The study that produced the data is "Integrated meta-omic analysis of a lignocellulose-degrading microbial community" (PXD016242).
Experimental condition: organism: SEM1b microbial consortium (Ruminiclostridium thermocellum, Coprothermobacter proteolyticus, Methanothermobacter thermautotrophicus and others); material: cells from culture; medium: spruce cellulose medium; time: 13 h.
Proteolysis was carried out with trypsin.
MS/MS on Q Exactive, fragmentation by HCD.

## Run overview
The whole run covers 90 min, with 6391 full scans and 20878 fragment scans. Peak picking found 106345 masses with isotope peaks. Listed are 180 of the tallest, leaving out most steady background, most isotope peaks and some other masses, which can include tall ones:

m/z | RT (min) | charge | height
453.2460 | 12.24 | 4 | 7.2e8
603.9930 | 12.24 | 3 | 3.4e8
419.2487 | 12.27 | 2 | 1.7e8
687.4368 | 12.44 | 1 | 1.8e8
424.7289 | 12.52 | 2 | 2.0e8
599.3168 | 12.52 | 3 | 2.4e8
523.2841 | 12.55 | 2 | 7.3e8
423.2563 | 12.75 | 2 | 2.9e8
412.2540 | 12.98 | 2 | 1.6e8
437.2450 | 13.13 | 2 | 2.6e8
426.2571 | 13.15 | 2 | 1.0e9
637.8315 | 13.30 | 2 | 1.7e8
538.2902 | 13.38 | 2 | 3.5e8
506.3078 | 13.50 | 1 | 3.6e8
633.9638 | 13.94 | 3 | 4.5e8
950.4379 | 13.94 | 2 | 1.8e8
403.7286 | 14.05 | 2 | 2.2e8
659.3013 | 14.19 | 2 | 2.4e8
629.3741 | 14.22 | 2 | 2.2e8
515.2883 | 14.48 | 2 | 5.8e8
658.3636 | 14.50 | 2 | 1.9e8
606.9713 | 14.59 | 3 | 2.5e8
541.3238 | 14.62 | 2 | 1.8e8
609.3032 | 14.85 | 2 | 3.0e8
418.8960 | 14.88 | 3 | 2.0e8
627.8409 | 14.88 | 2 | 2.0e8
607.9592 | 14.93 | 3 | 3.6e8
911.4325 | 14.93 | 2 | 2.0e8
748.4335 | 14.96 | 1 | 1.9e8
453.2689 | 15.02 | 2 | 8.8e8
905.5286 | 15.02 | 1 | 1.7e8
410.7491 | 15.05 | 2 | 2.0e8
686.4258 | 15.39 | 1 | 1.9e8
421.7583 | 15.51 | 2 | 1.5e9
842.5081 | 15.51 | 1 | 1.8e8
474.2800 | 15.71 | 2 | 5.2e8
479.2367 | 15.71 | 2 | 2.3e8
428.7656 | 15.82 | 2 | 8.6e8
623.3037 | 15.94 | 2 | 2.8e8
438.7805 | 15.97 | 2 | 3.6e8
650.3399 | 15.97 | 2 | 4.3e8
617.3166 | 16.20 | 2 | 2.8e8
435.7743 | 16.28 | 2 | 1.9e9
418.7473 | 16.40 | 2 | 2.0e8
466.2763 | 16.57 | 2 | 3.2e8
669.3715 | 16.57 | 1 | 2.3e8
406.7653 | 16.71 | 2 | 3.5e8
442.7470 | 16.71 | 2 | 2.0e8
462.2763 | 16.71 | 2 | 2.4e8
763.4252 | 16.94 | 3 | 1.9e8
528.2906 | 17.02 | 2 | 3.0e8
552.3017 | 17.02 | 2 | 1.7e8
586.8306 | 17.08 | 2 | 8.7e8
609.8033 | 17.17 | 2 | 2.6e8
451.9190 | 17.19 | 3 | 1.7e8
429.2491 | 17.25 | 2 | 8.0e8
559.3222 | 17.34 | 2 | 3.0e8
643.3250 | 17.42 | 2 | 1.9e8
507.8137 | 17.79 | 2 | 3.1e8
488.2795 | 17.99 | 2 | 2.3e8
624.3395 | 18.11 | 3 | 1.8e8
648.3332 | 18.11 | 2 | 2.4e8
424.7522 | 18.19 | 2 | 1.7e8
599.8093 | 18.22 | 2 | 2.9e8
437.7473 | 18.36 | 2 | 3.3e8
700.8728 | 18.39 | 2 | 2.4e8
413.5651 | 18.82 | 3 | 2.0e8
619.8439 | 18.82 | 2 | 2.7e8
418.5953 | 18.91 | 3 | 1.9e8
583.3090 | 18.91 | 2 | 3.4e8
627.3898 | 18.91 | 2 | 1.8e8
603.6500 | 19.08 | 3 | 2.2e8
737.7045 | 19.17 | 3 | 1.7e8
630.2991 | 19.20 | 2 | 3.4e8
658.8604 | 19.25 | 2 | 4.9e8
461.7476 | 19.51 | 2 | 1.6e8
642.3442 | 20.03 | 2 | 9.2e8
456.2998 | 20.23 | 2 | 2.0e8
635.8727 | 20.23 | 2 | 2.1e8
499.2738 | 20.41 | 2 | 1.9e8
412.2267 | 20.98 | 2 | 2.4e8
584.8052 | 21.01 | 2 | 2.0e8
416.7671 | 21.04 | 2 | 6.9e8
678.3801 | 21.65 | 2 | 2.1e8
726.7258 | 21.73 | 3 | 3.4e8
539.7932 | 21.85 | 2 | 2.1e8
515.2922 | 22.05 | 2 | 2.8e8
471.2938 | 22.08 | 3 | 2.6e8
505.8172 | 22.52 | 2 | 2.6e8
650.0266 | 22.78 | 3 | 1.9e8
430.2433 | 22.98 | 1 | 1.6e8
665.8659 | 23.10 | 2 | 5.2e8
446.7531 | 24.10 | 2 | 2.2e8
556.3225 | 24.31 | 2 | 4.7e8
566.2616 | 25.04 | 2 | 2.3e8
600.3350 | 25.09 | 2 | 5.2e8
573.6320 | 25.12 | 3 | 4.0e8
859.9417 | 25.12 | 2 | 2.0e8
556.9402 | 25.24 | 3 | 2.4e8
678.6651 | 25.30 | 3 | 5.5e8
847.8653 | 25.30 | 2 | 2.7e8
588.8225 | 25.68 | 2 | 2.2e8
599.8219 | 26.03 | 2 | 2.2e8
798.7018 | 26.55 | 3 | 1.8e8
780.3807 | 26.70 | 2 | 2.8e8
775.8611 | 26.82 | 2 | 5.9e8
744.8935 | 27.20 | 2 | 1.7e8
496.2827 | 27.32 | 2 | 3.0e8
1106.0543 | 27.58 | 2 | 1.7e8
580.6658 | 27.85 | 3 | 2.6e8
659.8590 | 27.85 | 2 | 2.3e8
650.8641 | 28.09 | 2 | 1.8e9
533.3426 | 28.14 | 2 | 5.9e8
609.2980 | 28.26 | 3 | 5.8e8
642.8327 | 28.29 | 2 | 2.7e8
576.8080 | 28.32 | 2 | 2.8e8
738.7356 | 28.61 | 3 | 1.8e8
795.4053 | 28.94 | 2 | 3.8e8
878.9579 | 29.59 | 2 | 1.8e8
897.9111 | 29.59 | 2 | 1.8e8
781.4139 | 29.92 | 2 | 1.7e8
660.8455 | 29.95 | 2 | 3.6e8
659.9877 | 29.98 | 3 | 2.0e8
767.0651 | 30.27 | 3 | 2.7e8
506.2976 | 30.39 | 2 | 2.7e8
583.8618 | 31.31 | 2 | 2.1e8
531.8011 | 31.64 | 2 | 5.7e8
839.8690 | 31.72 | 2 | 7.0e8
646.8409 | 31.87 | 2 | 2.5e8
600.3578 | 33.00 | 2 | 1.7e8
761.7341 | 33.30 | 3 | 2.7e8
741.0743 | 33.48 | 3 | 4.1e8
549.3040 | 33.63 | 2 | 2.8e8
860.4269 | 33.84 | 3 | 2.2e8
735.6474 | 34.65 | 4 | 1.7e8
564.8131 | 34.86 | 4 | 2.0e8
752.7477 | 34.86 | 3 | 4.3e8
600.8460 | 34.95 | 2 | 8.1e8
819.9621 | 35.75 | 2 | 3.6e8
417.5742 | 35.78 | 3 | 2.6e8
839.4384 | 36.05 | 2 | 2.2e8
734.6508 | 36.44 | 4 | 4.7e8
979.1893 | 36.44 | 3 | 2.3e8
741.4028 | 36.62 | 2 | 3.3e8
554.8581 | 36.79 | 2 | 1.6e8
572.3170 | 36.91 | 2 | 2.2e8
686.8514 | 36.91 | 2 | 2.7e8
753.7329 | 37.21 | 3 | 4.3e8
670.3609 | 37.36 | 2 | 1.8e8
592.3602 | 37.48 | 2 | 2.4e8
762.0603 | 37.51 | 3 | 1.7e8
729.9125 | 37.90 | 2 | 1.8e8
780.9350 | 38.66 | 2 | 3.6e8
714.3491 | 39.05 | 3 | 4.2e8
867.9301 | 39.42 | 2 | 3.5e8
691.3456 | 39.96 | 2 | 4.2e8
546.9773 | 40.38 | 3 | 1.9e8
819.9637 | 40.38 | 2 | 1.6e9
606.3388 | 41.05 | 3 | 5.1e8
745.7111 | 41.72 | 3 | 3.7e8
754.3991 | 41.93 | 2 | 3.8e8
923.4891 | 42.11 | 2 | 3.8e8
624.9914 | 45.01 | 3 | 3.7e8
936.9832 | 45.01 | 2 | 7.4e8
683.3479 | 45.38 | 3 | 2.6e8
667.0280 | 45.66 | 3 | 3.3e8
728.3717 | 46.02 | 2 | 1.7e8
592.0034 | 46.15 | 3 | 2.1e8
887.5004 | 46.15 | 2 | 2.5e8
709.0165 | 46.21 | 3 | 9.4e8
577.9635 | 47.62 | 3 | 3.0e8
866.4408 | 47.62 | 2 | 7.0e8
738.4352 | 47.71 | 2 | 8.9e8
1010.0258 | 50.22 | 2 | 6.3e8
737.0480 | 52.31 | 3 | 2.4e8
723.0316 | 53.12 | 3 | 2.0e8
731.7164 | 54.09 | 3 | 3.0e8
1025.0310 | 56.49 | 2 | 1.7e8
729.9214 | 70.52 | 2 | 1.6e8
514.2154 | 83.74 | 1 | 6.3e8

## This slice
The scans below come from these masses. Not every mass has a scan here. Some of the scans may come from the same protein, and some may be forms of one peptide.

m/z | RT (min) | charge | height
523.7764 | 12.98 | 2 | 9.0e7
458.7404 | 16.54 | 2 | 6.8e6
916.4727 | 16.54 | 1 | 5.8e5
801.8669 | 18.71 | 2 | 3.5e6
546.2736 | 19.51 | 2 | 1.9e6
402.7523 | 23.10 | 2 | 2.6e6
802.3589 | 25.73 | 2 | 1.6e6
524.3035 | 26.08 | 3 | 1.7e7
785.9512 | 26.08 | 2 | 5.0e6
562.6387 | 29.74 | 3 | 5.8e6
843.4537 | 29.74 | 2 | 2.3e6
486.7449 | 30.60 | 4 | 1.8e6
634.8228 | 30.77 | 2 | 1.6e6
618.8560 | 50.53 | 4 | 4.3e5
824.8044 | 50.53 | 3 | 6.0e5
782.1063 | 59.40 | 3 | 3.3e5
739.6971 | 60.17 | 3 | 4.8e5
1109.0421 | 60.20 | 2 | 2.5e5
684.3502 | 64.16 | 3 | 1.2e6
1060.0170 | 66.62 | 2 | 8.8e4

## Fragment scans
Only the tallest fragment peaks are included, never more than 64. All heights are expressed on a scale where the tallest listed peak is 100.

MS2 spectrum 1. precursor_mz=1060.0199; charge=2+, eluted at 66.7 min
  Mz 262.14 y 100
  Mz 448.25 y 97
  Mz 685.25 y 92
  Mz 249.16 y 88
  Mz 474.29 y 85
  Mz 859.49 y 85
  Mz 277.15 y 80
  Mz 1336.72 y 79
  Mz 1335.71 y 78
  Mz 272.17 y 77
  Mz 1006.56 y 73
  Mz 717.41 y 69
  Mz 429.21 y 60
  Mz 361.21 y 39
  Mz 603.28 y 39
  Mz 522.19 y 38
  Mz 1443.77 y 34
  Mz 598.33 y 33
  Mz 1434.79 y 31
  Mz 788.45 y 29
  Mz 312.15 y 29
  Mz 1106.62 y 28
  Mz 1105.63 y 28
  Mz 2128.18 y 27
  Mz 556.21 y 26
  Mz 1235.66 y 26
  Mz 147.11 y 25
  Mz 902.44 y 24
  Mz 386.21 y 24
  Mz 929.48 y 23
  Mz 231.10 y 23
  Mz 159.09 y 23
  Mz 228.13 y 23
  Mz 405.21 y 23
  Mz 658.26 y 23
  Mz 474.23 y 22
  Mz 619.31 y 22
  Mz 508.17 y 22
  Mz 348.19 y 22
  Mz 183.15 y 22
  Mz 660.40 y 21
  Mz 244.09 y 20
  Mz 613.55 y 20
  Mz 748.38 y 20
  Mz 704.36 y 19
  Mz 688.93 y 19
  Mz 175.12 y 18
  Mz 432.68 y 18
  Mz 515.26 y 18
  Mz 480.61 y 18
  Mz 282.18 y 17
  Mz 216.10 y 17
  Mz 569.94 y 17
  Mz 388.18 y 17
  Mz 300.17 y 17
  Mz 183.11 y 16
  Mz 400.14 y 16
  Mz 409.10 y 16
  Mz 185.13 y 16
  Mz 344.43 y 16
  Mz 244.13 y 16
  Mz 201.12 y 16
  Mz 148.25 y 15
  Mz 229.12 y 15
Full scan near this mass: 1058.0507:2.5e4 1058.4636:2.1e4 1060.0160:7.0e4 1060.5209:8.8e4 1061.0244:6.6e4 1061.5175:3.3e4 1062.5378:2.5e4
Assigned peaks: -
Proposed sequence: not identified

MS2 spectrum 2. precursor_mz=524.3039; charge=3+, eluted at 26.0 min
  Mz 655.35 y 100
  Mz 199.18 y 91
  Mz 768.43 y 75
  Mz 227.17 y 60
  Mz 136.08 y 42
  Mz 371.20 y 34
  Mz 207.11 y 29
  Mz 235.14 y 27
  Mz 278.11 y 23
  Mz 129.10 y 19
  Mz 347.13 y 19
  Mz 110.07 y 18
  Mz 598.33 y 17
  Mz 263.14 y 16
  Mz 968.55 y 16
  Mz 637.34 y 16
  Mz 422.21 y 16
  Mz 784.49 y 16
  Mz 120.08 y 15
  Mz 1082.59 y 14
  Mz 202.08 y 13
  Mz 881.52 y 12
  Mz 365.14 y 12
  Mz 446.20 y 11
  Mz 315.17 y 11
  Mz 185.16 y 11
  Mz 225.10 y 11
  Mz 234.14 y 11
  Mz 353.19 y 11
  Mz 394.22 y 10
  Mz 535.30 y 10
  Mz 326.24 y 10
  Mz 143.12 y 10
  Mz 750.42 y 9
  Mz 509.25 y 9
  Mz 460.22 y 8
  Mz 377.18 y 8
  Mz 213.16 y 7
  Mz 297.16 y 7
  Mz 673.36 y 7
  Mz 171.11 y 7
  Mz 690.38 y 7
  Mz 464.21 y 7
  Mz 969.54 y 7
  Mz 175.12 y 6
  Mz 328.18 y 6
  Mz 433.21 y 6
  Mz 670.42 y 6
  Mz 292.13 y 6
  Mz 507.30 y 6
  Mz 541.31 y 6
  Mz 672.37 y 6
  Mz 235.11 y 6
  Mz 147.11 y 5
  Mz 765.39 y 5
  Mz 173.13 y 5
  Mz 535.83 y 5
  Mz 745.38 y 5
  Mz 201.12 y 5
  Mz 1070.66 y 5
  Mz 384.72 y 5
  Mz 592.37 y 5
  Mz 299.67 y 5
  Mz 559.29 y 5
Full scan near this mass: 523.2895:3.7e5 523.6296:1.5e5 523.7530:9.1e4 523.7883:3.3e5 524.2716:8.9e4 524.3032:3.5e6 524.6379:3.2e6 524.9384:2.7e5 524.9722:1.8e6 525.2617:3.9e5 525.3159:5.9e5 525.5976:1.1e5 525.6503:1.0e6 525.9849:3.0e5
Assigned peaks:
147.11,y1
234.14,y2
371.20,y3
541.31,y5
598.33,y6
299.67,y6²⁺
655.35,y7
328.18,y7²⁺
768.43,y8
384.72,y8²⁺
881.52,y9
968.55,y10
1082.59,y11
227.17,b2
326.24,b3
690.38,b6
129.10,y1-H2O
353.19,y3-H2O
637.34,y7-H2O
750.42,y8-H2O
672.37,b6-H2O
199.18,a2
143.12,int(LG-CO)
171.11,int(LG)
173.13,int(SI-CO)
185.16,int(LV-CO)
201.12,int(SI)
202.08,int(NS)
213.16,int(LV)
225.10,int(HS)
235.14,int(VY-CO)
263.14,int(VY)
278.11,int(YN)
297.16,int(NSI-H2O)
315.17,int(NSI)
347.13,int(YNS-H2O)
365.14,int(YNS)
377.18,int(VYN)
464.21,int(VYNS)
110.07,H immonium
136.08,Y immonium
Proposed sequence: LLVYNSILGGGLHSK
ID confidence: very strong
From: Peptidase M16 domain protein (Cthe_0986, A3DE39, Acetivibrio thermocellus)

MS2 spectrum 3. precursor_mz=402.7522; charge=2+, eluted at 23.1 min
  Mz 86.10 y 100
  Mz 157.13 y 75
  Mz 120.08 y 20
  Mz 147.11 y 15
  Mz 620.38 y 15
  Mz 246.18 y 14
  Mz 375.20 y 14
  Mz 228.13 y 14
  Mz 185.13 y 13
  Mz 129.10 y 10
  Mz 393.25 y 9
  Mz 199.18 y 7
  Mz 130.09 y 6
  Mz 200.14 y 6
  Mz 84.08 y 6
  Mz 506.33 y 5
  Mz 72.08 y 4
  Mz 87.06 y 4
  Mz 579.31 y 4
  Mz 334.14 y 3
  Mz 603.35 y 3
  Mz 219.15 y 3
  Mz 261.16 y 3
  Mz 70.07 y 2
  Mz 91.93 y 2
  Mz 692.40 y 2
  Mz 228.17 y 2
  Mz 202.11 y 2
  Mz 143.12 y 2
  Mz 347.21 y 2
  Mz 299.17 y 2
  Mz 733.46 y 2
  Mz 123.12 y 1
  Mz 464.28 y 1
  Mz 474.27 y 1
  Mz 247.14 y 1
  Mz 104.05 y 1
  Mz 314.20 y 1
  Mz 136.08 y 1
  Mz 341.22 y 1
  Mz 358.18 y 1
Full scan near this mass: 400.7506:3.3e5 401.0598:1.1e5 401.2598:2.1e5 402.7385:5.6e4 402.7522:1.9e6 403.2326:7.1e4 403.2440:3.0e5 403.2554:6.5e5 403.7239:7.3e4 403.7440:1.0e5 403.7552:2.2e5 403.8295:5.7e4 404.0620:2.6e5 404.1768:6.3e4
Assigned peaks:
147.11,y1
246.18,y2
393.25,y3
506.33,y4
620.38,y5
733.46,y6
185.13,b2
299.17,b3
129.10,y1-H2O
130.09,y1-NH3
228.17,y2-H2O
603.35,y5-NH3
157.13,a2
200.14,int(LN-CO)
219.15,int(FV-CO)
228.13,int(LN)
247.14,int(FV)
261.16,int(LF)
341.22,int(LNL)
375.20,int(NLF)
474.27,int(NLFV)
72.08,V immonium
84.08,K-NH3 immonium
86.10,L/I immonium
87.06,N immonium
120.08,F immonium
Proposed sequence: ALNLFVK
ID confidence: strong
From: Type I phosphodiesterase/nucleotide pyrophosphatase (Cthe_1517, A3DFL6, Acetivibrio thermocellus)

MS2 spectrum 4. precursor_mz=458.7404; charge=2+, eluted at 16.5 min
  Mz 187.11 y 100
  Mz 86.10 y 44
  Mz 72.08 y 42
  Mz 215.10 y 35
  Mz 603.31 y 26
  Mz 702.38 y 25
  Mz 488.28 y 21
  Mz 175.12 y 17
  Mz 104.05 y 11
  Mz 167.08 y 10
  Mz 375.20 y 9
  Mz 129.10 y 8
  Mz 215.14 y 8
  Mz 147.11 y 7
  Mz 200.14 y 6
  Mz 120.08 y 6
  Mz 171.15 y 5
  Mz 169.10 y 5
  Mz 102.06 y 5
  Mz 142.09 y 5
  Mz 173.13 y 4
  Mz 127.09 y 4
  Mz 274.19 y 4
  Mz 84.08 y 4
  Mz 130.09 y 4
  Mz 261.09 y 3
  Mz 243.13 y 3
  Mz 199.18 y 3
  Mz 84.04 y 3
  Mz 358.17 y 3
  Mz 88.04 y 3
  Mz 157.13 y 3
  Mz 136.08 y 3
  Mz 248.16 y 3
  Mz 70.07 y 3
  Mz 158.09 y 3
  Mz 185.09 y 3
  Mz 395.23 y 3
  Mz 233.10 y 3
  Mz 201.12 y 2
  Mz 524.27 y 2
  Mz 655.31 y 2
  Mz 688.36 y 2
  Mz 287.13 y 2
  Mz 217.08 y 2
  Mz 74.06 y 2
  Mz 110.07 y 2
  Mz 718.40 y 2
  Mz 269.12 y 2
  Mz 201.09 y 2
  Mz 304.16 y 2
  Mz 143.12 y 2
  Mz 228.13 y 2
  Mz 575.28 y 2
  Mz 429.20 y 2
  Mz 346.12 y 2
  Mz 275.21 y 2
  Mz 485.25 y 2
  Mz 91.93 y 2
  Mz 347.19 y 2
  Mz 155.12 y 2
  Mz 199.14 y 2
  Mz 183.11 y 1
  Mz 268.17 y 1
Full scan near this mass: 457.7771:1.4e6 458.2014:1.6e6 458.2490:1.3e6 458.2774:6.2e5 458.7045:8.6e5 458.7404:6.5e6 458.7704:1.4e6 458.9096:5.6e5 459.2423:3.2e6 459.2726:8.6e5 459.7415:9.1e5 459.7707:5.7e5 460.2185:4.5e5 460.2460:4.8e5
Assigned peaks:
175.12,y1
304.16,y2
375.20,y3
488.28,y4
603.31,y5
702.38,y6
215.10,b2
429.20,b4
158.09,y1-NH3
287.13,y2-NH3
358.17,y3-NH3
524.27,b5-H2O
88.04,a1
187.11,a2
171.15,int(VV-CO)
199.14,int(VV)
201.09,int(AE)
72.08,V immonium
84.04,E-H2O immonium
86.10,L/I immonium
102.06,E immonium
Proposed sequence: DVVDIAER
ID confidence: very strong
From: Peptidase M16 domain protein (Cthe_0986, A3DE39, Acetivibrio thermocellus)

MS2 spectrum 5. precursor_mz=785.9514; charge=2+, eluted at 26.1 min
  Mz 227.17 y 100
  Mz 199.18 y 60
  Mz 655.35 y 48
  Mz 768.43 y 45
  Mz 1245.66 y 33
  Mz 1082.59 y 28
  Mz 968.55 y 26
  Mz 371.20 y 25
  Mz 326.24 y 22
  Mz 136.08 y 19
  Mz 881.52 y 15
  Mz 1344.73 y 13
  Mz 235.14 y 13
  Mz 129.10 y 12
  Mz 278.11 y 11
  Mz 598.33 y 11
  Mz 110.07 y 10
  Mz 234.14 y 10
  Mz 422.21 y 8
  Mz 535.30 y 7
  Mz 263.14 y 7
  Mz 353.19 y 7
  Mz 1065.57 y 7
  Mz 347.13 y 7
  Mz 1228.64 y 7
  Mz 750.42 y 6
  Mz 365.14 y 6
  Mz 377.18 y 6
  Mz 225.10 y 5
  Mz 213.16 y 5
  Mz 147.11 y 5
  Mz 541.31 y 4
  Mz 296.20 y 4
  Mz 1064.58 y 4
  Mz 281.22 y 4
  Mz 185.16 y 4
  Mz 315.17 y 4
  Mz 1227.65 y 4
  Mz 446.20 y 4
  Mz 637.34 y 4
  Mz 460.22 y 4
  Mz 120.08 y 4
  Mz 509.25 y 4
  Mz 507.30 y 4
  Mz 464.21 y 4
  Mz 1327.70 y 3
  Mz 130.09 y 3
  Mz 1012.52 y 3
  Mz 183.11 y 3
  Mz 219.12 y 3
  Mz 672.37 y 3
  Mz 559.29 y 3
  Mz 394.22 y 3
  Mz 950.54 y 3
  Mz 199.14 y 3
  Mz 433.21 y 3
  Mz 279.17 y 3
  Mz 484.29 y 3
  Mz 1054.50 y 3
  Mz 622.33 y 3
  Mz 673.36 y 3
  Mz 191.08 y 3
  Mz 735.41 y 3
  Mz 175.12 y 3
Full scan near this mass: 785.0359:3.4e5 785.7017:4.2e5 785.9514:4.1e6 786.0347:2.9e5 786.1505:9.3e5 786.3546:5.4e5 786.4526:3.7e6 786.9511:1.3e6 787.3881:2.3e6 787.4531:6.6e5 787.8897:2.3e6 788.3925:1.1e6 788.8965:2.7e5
The same neutral mass as scan 2, at another charge and at about the same time. The peaks in common include scan 2's y3, y5, y6, y7, y8, y9, y10 and y11.
Assigned peaks:
147.11,y1
234.14,y2
371.20,y3
484.29,y4
541.31,y5
598.33,y6
655.35,y7
768.43,y8
881.52,y9
968.55,y10
1082.59,y11
1245.66,y12
1344.73,y13
227.17,b2
326.24,b3
129.10,y1-H2O
130.09,y1-NH3
353.19,y3-H2O
637.34,y7-H2O
750.42,y8-H2O
950.54,y10-H2O
1064.58,y11-H2O
1065.57,y11-NH3
1227.65,y12-H2O
1228.64,y12-NH3
1327.70,y13-NH3
672.37,b6-H2O
199.18,a2
185.16,int(LV-CO)
213.16,int(LV)
225.10,int(HS)
235.14,int(VY-CO)
263.14,int(VY)
278.11,int(YN)
315.17,int(NSI)
347.13,int(YNS-H2O)
365.14,int(YNS)
377.18,int(VYN)
464.21,int(VYNS)
110.07,H immonium
136.08,Y immonium
Proposed sequence: LLVYNSILGGGLHSK
ID confidence: very strong
From: Peptidase M16 domain protein (Cthe_0986, A3DE39, Acetivibrio thermocellus)

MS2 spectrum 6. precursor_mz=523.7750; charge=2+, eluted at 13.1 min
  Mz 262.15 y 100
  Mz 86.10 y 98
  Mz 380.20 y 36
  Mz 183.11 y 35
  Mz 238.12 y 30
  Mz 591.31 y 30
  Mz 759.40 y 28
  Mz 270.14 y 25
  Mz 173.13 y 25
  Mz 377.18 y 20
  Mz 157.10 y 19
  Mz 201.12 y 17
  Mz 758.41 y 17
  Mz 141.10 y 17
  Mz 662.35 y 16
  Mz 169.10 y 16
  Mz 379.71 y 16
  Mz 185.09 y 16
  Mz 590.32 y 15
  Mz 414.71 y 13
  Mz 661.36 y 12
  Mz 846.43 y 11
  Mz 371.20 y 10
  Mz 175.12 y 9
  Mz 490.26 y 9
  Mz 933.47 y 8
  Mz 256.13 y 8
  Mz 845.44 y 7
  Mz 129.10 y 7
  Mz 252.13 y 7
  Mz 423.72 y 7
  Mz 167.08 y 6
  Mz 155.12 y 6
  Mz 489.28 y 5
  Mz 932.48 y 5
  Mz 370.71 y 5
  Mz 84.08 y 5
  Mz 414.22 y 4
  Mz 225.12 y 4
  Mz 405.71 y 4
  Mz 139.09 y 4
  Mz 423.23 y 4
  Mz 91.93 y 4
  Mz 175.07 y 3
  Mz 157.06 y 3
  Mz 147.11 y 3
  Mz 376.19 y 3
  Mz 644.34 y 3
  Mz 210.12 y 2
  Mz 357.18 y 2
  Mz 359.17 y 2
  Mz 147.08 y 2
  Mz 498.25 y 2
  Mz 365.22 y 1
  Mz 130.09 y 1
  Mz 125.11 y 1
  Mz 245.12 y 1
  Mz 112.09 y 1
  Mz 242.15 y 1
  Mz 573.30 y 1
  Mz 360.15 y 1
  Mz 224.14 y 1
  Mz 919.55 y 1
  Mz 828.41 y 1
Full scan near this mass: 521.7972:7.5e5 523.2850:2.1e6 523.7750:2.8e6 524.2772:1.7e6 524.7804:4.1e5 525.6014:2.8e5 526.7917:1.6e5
Assigned peaks: -
Proposed sequence: unknown
Some peaks fit a peptide that may have been co-isolated: LSSPATLNSR [z=2] - y1 175.12, b2 201.12, y2 262.15, y3 376.19, y4 489.28, y5 590.32, y6 661.36, y7 758.41, y8 845.44, y9 932.48

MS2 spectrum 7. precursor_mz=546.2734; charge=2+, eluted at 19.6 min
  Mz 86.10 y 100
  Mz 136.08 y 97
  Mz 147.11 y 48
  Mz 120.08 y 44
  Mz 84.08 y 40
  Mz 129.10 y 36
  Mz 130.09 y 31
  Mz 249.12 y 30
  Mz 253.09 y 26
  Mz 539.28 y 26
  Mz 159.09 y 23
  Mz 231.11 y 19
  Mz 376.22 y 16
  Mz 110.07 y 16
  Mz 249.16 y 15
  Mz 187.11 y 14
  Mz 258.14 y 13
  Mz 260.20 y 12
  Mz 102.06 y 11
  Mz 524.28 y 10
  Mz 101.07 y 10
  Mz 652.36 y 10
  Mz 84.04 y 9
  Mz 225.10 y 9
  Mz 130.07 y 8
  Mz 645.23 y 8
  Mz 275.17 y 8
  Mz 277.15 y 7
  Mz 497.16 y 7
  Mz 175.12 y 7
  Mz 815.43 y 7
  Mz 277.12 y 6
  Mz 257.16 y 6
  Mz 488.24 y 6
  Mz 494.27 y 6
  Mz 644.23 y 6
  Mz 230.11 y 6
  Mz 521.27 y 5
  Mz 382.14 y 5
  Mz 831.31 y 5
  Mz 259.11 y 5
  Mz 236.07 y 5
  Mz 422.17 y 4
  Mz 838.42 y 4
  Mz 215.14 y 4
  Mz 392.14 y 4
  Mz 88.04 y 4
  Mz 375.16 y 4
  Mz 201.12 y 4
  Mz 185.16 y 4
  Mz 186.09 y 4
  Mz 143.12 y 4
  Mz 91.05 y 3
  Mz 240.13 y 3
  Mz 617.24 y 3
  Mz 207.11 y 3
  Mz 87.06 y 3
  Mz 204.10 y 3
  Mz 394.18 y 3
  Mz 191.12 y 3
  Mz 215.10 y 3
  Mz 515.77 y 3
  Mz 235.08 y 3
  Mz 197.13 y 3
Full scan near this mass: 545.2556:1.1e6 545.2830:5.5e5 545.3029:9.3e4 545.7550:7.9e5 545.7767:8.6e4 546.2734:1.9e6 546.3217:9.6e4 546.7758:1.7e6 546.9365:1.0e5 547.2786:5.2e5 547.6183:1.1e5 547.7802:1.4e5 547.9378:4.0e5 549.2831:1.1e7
Assigned peaks:
147.11,y1
275.17,y2
376.22,y3
539.28,y4
652.36,y5
815.43,y6
277.12,b2
129.10,y1-H2O
130.09,y1-NH3
257.16,y2-H2O
258.14,y2-NH3
521.27,y4-H2O
259.11,b2-H2O
422.17,b3-H2O
102.06,a1
249.12,a2
230.11,int(TQ)
249.16,int(YI-CO)
277.15,int(YI)
84.04,E-H2O immonium
84.08,K-NH3 immonium
86.10,L/I immonium
101.07,Q immonium
120.08,F immonium
136.08,Y immonium
Proposed sequence: EFYIYTQK
ID confidence: very strong
From: OorA subunit of 2-oxoglutarate:acceptor oxidoreductase (COPRO5265_1079, B5Y9E3, Coprothermobacter proteolyticus)

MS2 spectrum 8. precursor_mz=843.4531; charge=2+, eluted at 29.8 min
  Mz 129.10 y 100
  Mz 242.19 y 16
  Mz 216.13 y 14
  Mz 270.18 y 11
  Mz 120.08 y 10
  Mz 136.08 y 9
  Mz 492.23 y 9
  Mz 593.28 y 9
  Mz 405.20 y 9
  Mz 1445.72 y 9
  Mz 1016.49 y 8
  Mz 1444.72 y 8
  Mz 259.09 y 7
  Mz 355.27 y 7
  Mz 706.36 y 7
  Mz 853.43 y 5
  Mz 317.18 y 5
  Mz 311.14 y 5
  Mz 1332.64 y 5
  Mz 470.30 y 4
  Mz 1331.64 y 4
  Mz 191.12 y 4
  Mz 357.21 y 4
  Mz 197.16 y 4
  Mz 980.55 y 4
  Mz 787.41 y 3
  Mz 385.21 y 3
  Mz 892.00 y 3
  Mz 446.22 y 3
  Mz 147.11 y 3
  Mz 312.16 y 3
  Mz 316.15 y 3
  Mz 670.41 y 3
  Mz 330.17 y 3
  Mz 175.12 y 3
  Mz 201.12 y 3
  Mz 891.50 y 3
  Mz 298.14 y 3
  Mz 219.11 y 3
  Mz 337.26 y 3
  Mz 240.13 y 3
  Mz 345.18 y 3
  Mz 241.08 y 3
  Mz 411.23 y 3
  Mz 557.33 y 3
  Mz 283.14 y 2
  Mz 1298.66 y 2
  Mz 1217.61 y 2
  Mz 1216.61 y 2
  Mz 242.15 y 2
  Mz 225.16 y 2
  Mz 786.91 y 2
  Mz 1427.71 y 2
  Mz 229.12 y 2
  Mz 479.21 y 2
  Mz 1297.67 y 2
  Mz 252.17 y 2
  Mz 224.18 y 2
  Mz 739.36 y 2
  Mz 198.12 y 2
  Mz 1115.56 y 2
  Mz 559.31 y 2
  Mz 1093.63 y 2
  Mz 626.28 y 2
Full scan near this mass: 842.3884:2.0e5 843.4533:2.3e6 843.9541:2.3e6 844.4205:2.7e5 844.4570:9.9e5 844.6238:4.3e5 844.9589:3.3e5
Assigned peaks:
405.20,y3
492.23,y4
593.28,y5
706.36,y6
853.43,y7
1016.49,y8
1115.56,y9
1216.61,y10
1331.64,y11
1444.72,y12
786.91,y13²⁺
242.19,b2
355.27,b3
470.30,b4
670.41,b6
980.55,b8
1093.63,b9
259.09,y2-H2O
224.18,b2-H2O
225.16,b2-NH3
337.26,b3-H2O
298.14,int(DTV-H2O)
312.16,int(LDT-H2O)
316.15,int(DTV)
317.18,int(TSK)
330.17,int(LDT)
345.18,int(SKE)
357.21,int(KLD)
446.22,int(TSKE)
479.21,int(DTVY)
120.08,F immonium
136.08,Y immonium
787.41,y13²⁺ isotope
1217.61,y10 isotope
1332.64,y11 isotope
1445.72,y12 isotope
Proposed sequence: IKLDTVYFLTSKEE
ID confidence: very strong
From: Peptidase M16 domain protein (Cthe_0986, A3DE39, Acetivibrio thermocellus)

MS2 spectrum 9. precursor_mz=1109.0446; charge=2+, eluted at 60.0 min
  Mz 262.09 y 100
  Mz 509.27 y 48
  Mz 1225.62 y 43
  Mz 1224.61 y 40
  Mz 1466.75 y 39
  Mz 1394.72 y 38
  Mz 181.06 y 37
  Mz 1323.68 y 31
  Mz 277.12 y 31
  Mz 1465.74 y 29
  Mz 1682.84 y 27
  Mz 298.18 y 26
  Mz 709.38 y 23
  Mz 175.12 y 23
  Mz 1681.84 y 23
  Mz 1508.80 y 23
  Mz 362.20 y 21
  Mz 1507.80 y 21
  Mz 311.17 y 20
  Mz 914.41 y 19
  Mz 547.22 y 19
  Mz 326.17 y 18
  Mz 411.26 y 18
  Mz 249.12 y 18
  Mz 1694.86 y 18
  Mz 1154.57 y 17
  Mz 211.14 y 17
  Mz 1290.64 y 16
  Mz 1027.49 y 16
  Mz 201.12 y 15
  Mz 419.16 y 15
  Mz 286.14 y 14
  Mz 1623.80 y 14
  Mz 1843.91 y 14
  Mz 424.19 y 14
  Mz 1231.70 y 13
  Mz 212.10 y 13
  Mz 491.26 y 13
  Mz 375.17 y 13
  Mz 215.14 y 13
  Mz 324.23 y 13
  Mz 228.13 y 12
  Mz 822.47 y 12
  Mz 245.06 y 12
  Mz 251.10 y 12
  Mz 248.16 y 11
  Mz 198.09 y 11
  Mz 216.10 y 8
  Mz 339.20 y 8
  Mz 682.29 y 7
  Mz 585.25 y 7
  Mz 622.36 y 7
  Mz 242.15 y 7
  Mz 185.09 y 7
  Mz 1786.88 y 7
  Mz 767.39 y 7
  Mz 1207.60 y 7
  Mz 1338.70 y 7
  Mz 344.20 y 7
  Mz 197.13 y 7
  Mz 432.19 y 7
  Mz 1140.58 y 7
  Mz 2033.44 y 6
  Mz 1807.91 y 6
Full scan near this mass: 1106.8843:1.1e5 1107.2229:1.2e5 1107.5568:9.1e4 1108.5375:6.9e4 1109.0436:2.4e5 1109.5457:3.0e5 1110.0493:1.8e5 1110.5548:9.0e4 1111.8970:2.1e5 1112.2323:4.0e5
Assigned peaks:
248.16,y2
362.20,y3
509.27,y4
622.36,y5
709.38,y6
822.47,y7
1224.61,y11
1323.68,y12
1394.72,y13
1507.80,y14
262.09,b2
375.17,b3
432.19,b4
547.22,b5
344.20,y3-H2O
491.26,y4-H2O
198.09,b2-CH4SO
245.06,b2-NH3
311.17,b3-CH4SO
242.15,int(AVA)
286.14,int(LGD)
1225.62,y11 isotope
1508.80,y14 isotope
Proposed sequence: NM[Oxidation]LGDYLAVATDDLSIFNTK
ID confidence: very strong
From: Type I phosphodiesterase/nucleotide pyrophosphatase (Cthe_1517, A3DFL6, Acetivibrio thermocellus)

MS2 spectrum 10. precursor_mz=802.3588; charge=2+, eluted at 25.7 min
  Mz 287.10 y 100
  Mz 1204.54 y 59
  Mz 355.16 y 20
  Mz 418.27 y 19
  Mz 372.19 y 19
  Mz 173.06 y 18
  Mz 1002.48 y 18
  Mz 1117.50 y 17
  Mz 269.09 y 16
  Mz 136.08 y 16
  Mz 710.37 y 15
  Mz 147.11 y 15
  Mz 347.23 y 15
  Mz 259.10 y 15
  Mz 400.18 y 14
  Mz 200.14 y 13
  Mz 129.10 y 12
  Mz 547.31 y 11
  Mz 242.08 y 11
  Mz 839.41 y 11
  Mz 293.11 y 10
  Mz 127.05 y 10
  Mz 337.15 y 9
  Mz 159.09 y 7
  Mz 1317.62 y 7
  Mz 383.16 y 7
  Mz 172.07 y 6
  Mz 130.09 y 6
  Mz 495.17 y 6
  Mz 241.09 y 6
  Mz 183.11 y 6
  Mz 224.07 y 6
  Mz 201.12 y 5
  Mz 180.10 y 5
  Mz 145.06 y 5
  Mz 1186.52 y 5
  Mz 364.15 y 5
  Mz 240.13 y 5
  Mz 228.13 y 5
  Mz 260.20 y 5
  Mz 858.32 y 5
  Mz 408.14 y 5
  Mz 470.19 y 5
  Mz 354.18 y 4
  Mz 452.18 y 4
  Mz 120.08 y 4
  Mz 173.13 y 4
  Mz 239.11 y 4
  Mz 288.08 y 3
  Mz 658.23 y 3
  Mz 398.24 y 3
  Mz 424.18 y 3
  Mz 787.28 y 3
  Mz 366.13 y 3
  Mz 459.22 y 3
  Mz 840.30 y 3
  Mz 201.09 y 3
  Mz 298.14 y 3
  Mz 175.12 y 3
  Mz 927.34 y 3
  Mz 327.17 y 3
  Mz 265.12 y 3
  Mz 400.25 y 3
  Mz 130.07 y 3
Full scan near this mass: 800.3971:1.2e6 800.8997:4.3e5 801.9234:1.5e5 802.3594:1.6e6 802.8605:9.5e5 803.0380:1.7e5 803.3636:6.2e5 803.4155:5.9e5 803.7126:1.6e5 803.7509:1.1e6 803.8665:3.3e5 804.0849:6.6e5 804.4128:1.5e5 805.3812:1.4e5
Assigned peaks:
147.11,y1
260.20,y2
347.23,y3
418.27,y4
547.31,y5
710.37,y6
839.41,y7
1002.48,y8
1117.50,y9
1204.54,y10
1317.62,y11
173.06,b2
287.10,b3
400.18,b4
129.10,y1-H2O
130.09,y1-NH3
400.25,y4-H2O
1186.52,y10-H2O
269.09,b3-H2O
383.16,b4-NH3
470.19,b5-NH3
145.06,a2
259.10,a3
372.19,a4
172.07,int(GN)
173.13,int(IS-CO)
183.11,int(IS-H2O)
200.14,int(NI-CO)
201.09,int(EA)
201.12,int(IS)
228.13,int(NI)
265.12,int(YE-CO)
293.11,int(YE)
364.15,int(YEA)
366.13,int(SDY)
408.14,int(DYE)
495.17,int(SDYE)
136.08,Y immonium
Proposed sequence: N[Deamidated]GNISDYEYEASIK
ID confidence: strong
Alternative assignments: NGN[Deamidated]ISDYEYEASIK (very weak)
From: Peptidase M16 domain protein (Cthe_0986, A3DE39, Acetivibrio thermocellus)

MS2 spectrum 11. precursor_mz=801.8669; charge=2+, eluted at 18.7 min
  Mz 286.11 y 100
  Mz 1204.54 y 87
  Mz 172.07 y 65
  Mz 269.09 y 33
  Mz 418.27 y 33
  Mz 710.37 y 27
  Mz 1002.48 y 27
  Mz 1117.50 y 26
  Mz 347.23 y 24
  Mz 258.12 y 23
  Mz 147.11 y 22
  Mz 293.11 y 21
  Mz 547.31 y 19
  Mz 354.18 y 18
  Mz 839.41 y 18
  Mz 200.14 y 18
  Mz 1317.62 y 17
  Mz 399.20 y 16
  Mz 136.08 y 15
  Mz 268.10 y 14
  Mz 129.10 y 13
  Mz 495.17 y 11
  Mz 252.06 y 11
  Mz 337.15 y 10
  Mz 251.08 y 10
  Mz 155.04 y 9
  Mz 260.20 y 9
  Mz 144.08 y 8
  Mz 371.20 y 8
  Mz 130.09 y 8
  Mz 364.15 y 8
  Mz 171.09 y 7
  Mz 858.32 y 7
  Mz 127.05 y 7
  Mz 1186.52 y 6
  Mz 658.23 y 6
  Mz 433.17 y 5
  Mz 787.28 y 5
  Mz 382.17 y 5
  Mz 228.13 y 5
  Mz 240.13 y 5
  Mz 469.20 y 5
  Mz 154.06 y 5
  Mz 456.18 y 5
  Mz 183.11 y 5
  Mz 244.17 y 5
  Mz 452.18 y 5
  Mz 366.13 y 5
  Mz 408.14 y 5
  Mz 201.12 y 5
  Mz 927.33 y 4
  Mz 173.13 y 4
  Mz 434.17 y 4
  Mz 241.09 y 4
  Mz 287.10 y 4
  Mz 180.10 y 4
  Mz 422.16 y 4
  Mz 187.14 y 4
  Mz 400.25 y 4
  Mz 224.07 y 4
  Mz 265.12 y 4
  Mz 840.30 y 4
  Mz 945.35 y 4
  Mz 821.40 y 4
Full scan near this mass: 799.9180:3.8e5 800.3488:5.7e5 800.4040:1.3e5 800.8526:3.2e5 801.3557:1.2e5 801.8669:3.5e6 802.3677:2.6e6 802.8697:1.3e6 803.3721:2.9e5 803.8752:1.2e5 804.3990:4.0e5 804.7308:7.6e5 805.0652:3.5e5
Against scan 10, the neutral mass is about 0.98 Da lighter. Recurring here: that scan's y4, y5, y6, y7, y8, y9, y10 and y11. Moved by the same mass: that scan's b2 to 172.07, b3 to 286.11, b4 to 399.20.
Assigned peaks:
147.11,y1
260.20,y2
347.23,y3
418.27,y4
547.31,y5
710.37,y6
839.41,y7
1002.48,y8
1117.50,y9
1204.54,y10
1317.62,y11
172.07,b2
286.11,b3
399.20,b4
129.10,y1-H2O
130.09,y1-NH3
400.25,y4-H2O
821.40,y7-H2O
1186.52,y10-H2O
154.06,b2-H2O
155.04,b2-NH3
268.10,b3-H2O
269.09,b3-NH3
382.17,b4-NH3
469.20,b5-NH3
144.08,a2
258.12,a3
371.20,a4
173.13,int(IS-CO)
183.11,int(IS-H2O)
200.14,int(NI-CO)
201.12,int(IS)
228.13,int(NI)
265.12,int(YE-CO)
293.11,int(YE)
364.15,int(YEA)
366.13,int(SDY)
408.14,int(DYE)
422.16,int(EYE)
456.18,int(YEY)
495.17,int(SDYE)
136.08,Y immonium
Proposed sequence: NGNISDYEYEASIK
ID confidence: very strong
From: Peptidase M16 domain protein (Cthe_0986, A3DE39, Acetivibrio thermocellus)

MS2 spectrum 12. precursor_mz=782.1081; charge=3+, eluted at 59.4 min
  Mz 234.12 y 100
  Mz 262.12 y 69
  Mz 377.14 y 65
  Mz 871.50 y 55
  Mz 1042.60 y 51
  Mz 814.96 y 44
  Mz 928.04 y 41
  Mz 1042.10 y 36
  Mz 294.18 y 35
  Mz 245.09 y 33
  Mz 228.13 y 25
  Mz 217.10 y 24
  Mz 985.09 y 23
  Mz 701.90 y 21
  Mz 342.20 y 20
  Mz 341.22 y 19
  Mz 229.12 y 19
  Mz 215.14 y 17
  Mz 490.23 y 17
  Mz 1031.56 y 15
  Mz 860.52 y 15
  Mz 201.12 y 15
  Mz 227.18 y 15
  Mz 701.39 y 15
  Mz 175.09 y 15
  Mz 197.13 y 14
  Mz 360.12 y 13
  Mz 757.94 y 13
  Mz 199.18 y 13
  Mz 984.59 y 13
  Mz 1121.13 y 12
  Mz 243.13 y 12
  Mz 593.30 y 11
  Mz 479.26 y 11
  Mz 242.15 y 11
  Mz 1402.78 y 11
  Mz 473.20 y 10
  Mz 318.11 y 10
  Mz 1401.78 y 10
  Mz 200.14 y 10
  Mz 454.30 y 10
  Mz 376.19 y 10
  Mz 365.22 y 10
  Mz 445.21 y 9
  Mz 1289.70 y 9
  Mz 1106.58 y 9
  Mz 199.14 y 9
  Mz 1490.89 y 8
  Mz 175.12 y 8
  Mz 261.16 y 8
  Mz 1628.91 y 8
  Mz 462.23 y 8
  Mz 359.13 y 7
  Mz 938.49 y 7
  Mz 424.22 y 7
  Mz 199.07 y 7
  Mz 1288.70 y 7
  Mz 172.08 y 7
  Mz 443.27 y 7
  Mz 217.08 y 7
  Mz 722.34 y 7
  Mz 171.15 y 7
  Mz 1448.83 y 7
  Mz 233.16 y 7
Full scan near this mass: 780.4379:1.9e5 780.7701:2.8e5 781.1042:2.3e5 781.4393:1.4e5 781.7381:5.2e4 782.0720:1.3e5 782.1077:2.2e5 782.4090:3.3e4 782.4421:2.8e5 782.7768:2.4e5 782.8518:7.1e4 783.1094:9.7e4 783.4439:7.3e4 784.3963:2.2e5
Assigned peaks:
294.18,y2
365.22,y3
479.26,y4
593.30,y5
722.34,y6
1031.56,y9
1288.70,y11
1401.78,y12
701.39,y12²⁺
757.94,y13²⁺
1628.91,y14
814.96,y14²⁺
871.50,y15²⁺
928.04,y16²⁺
984.59,y17²⁺
1042.10,y18²⁺
262.12,b2
377.14,b3
490.23,b4
462.23,y4-NH3
245.09,b2-NH3
359.13,b3-H2O
360.12,b3-NH3
473.20,b4-NH3
234.12,a2
197.13,int(PV)
199.18,int(LL-CO)
200.14,int(LN-CO)
201.12,int(DL-CO)
215.14,int(IT)
227.18,int(LL)
228.13,int(LN)
229.12,int(DL)
243.13,int(LE)
341.22,int(LLN)
342.20,int(DLL)
376.19,int(FDL)
454.30,int(LLLN)
701.90,y12²⁺ isotope
985.09,y17²⁺ isotope
1042.60,y18²⁺ isotope
1289.70,y11 isotope
1402.78,y12 isotope
Proposed sequence: NFDLLLNIITRPVLENNAFK
ID confidence: very strong
From: Peptidase M16 domain protein (Cthe_0986, A3DE39, Acetivibrio thermocellus)

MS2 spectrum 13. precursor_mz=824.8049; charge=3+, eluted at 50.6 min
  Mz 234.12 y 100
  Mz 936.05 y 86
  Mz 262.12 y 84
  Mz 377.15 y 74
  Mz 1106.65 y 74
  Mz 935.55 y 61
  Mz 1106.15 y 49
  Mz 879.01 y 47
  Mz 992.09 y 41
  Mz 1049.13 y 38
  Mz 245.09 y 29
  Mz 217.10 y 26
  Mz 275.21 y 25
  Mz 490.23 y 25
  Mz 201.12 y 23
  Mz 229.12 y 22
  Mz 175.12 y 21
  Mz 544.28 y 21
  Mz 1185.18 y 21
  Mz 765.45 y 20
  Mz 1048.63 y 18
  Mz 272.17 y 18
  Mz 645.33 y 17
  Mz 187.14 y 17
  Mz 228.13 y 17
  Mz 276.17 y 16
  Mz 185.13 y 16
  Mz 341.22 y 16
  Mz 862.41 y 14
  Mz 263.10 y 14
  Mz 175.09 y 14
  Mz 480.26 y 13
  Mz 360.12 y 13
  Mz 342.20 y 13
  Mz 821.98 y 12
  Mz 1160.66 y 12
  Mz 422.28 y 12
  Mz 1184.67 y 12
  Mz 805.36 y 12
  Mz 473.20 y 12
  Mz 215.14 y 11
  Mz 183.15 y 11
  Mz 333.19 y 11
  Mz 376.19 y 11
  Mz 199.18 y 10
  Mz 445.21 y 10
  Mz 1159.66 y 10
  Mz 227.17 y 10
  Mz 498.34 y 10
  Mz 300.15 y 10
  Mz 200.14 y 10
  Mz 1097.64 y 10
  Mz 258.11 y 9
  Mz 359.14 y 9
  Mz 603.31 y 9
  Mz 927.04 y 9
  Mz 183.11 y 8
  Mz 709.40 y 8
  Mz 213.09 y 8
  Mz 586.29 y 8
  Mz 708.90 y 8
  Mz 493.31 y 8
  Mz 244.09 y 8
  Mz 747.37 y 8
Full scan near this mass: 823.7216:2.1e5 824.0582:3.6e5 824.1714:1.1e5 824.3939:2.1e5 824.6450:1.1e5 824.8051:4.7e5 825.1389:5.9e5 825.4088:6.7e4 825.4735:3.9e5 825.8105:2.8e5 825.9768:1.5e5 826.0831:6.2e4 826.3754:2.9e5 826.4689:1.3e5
Relative to scan 12, the neutral mass is about 128.09 Da heavier. Shared peaks include that scan's b2, b3 and b4. Moved by the same mass, divided by the ion's charge: that scan's y2 to 422.28 (y3 here), y3 to 493.31 (y4 here), y12²⁺ to 765.45 (y13²⁺ here), y13²⁺ to 821.98 (y14²⁺ here), y14²⁺ to 879.01 (y15²⁺ here).
Assigned peaks:
275.21,y2
422.28,y3
493.31,y4
708.90,y12²⁺
765.45,y13²⁺
821.98,y14²⁺
879.01,y15²⁺
935.55,y16²⁺
992.09,y17²⁺
1048.63,y18²⁺
1106.15,y19²⁺
262.12,b2
377.15,b3
490.23,b4
603.31,b5
927.04,y16-NH3²⁺
1097.64,y19-NH3²⁺
245.09,b2-NH3
359.14,b3-H2O
360.12,b3-NH3
473.20,b4-NH3
586.29,b5-NH3
234.12,a2
187.14,int(IT-CO)
199.18,int(LL-CO)
200.14,int(LN-CO)
201.12,int(DL-CO)
215.14,int(IT)
227.17,int(LL)
228.13,int(LN)
229.12,int(DL)
244.09,int(EN)
263.10,int(FD)
276.17,int(FK)
341.22,int(LLN)
342.20,int(DLL)
376.19,int(FDL)
709.40,y12²⁺ isotope
936.05,y16²⁺ isotope
1049.13,y18²⁺ isotope
1106.65,y19²⁺ isotope
Proposed sequence: NFDLLLNIITRPVLENNAFKK
ID confidence: very strong
From: Peptidase M16 domain protein (Cthe_0986, A3DE39, Acetivibrio thermocellus)

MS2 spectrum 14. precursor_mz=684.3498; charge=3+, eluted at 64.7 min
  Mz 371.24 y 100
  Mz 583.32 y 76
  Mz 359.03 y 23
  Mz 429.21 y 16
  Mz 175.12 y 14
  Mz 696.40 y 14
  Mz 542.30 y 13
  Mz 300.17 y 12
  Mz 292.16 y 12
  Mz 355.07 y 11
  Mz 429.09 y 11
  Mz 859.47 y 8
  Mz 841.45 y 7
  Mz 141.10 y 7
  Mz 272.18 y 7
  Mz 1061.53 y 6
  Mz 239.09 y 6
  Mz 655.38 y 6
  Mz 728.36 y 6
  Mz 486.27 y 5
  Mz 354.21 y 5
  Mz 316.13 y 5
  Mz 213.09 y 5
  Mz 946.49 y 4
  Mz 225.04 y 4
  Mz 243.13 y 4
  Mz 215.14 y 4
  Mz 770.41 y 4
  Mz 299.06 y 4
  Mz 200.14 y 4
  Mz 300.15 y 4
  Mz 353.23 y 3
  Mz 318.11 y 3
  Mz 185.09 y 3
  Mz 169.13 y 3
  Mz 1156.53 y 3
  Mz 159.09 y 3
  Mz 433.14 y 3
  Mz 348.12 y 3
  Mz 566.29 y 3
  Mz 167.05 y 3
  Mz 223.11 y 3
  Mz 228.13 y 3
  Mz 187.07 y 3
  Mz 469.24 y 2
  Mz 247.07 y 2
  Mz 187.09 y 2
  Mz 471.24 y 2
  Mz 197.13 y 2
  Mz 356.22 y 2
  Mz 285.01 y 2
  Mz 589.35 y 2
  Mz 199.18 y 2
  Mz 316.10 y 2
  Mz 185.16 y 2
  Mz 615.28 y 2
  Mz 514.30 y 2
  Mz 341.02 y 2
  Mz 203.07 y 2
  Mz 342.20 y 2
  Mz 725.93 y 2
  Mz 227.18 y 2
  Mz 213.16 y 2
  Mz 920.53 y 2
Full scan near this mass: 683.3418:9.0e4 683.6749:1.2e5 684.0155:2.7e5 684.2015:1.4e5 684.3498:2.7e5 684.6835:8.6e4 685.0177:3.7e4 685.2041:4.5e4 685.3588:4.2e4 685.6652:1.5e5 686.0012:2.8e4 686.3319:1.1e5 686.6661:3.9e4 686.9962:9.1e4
Assigned peaks: -
Proposed sequence: not identified

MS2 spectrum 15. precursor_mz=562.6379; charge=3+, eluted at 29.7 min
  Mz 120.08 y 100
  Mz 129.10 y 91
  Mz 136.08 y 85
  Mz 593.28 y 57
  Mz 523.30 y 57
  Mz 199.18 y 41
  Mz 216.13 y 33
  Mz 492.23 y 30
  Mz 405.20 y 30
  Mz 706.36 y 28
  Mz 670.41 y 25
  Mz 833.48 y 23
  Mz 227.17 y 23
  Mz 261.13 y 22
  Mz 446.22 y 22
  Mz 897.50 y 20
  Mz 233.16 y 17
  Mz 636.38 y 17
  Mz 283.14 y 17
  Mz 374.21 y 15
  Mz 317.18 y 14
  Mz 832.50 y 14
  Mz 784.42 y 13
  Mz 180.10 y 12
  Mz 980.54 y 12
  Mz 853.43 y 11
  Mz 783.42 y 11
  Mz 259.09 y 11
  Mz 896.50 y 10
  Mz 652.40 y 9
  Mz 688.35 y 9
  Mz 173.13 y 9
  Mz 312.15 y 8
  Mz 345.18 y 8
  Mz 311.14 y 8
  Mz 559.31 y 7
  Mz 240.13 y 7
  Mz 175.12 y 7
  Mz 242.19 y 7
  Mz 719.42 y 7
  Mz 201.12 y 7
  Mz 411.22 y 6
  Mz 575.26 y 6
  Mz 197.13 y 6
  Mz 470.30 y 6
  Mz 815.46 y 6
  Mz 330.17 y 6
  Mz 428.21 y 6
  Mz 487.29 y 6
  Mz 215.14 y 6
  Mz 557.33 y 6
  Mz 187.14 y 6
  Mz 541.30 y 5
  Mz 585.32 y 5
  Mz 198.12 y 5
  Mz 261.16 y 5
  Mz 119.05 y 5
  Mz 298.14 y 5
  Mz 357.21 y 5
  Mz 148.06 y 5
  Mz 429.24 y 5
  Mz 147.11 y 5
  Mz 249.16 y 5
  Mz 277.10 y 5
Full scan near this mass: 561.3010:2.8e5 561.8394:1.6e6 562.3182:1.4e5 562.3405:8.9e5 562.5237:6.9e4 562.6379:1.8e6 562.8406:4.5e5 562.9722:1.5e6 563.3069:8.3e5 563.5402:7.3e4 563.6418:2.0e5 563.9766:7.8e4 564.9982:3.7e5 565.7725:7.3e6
The same neutral mass as scan 8, at another charge and at about the same time. Recurring here: that scan's b4, b6, b8, y3, y4, y5, y6 and y7.
Assigned peaks:
148.06,y1
277.10,y2
405.20,y3
492.23,y4
593.28,y5
706.36,y6
853.43,y7
242.19,b2
470.30,b4
670.41,b6
833.48,b7
980.54,b8
259.09,y2-H2O
575.26,y5-H2O
688.35,y6-H2O
652.40,b6-H2O
815.46,b7-H2O
173.13,int(TV-CO)
187.14,int(LT-CO)
197.13,int(LT-H2O)
198.12,int(SK-H2O)
201.12,int(TV)
215.14,int(LT)
216.13,int(SK)
233.16,int(FL-CO)
261.16,int(FL)
283.14,int(YF-CO)
311.14,int(YF)
312.15,int(LDT-H2O)
317.18,int(TSK)
330.17,int(LDT)
345.18,int(SKE)
357.21,int(KLD)
429.24,int(LDTV)
446.22,int(TSKE)
120.08,F immonium
136.08,Y immonium
Proposed sequence: IKLDTVYFLTSKEE
ID confidence: very strong
From: Peptidase M16 domain protein (Cthe_0986, A3DE39, Acetivibrio thermocellus)

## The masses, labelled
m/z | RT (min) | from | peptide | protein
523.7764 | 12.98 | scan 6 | unassigned | -
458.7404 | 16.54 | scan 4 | DVVDIAER | Peptidase M16 domain protein (A3DE39)
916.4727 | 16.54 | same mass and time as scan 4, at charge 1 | DVVDIAER | Peptidase M16 domain protein (A3DE39)
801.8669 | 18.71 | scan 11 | NGNISDYEYEASIK | Peptidase M16 domain protein (A3DE39)
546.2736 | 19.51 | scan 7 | EFYIYTQK | OorA subunit of 2-oxoglutarate:acceptor oxidoreductase (B5Y9E3)
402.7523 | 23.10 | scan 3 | ALNLFVK | Type I phosphodiesterase/nucleotide pyrophosphatase (A3DFL6)
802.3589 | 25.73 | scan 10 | N[Deamidated]GNISDYEYEASIK (site uncertain) | Peptidase M16 domain protein (A3DE39)
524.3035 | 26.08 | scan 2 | LLVYNSILGGGLHSK | Peptidase M16 domain protein (A3DE39)
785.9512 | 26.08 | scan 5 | LLVYNSILGGGLHSK | Peptidase M16 domain protein (A3DE39)
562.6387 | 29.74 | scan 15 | IKLDTVYFLTSKEE | Peptidase M16 domain protein (A3DE39)
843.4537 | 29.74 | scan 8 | IKLDTVYFLTSKEE | Peptidase M16 domain protein (A3DE39)
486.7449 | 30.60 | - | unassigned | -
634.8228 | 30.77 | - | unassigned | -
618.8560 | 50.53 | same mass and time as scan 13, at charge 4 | NFDLLLNIITRPVLENNAFKK | Peptidase M16 domain protein (A3DE39)
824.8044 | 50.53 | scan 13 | NFDLLLNIITRPVLENNAFKK | Peptidase M16 domain protein (A3DE39)
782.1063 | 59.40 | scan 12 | NFDLLLNIITRPVLENNAFK | Peptidase M16 domain protein (A3DE39)
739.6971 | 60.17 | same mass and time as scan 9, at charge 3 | NM[Oxidation]LGDYLAVATDDLSIFNTK | Type I phosphodiesterase/nucleotide pyrophosphatase (A3DFL6)
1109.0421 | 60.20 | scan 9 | NM[Oxidation]LGDYLAVATDDLSIFNTK | Type I phosphodiesterase/nucleotide pyrophosphatase (A3DFL6)
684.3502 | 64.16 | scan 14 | unassigned | -
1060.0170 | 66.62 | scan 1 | unassigned | -

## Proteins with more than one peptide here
- Scans 2, 4, 5, 8, 10, 11, 12, 13 and 15: 6 peptides of Peptidase M16 domain protein (Cthe_0986, A3DE39, Acetivibrio thermocellus). These scans cover residues 117-137, 283-297, 350-363 and 409-430 of its 430 residues.
- Scans 3 and 9: 2 peptides of Type I phosphodiesterase/nucleotide pyrophosphatase (Cthe_1517, A3DFL6, Acetivibrio thermocellus). These scans cover residues 272-278 and 322-341 of its 369 residues.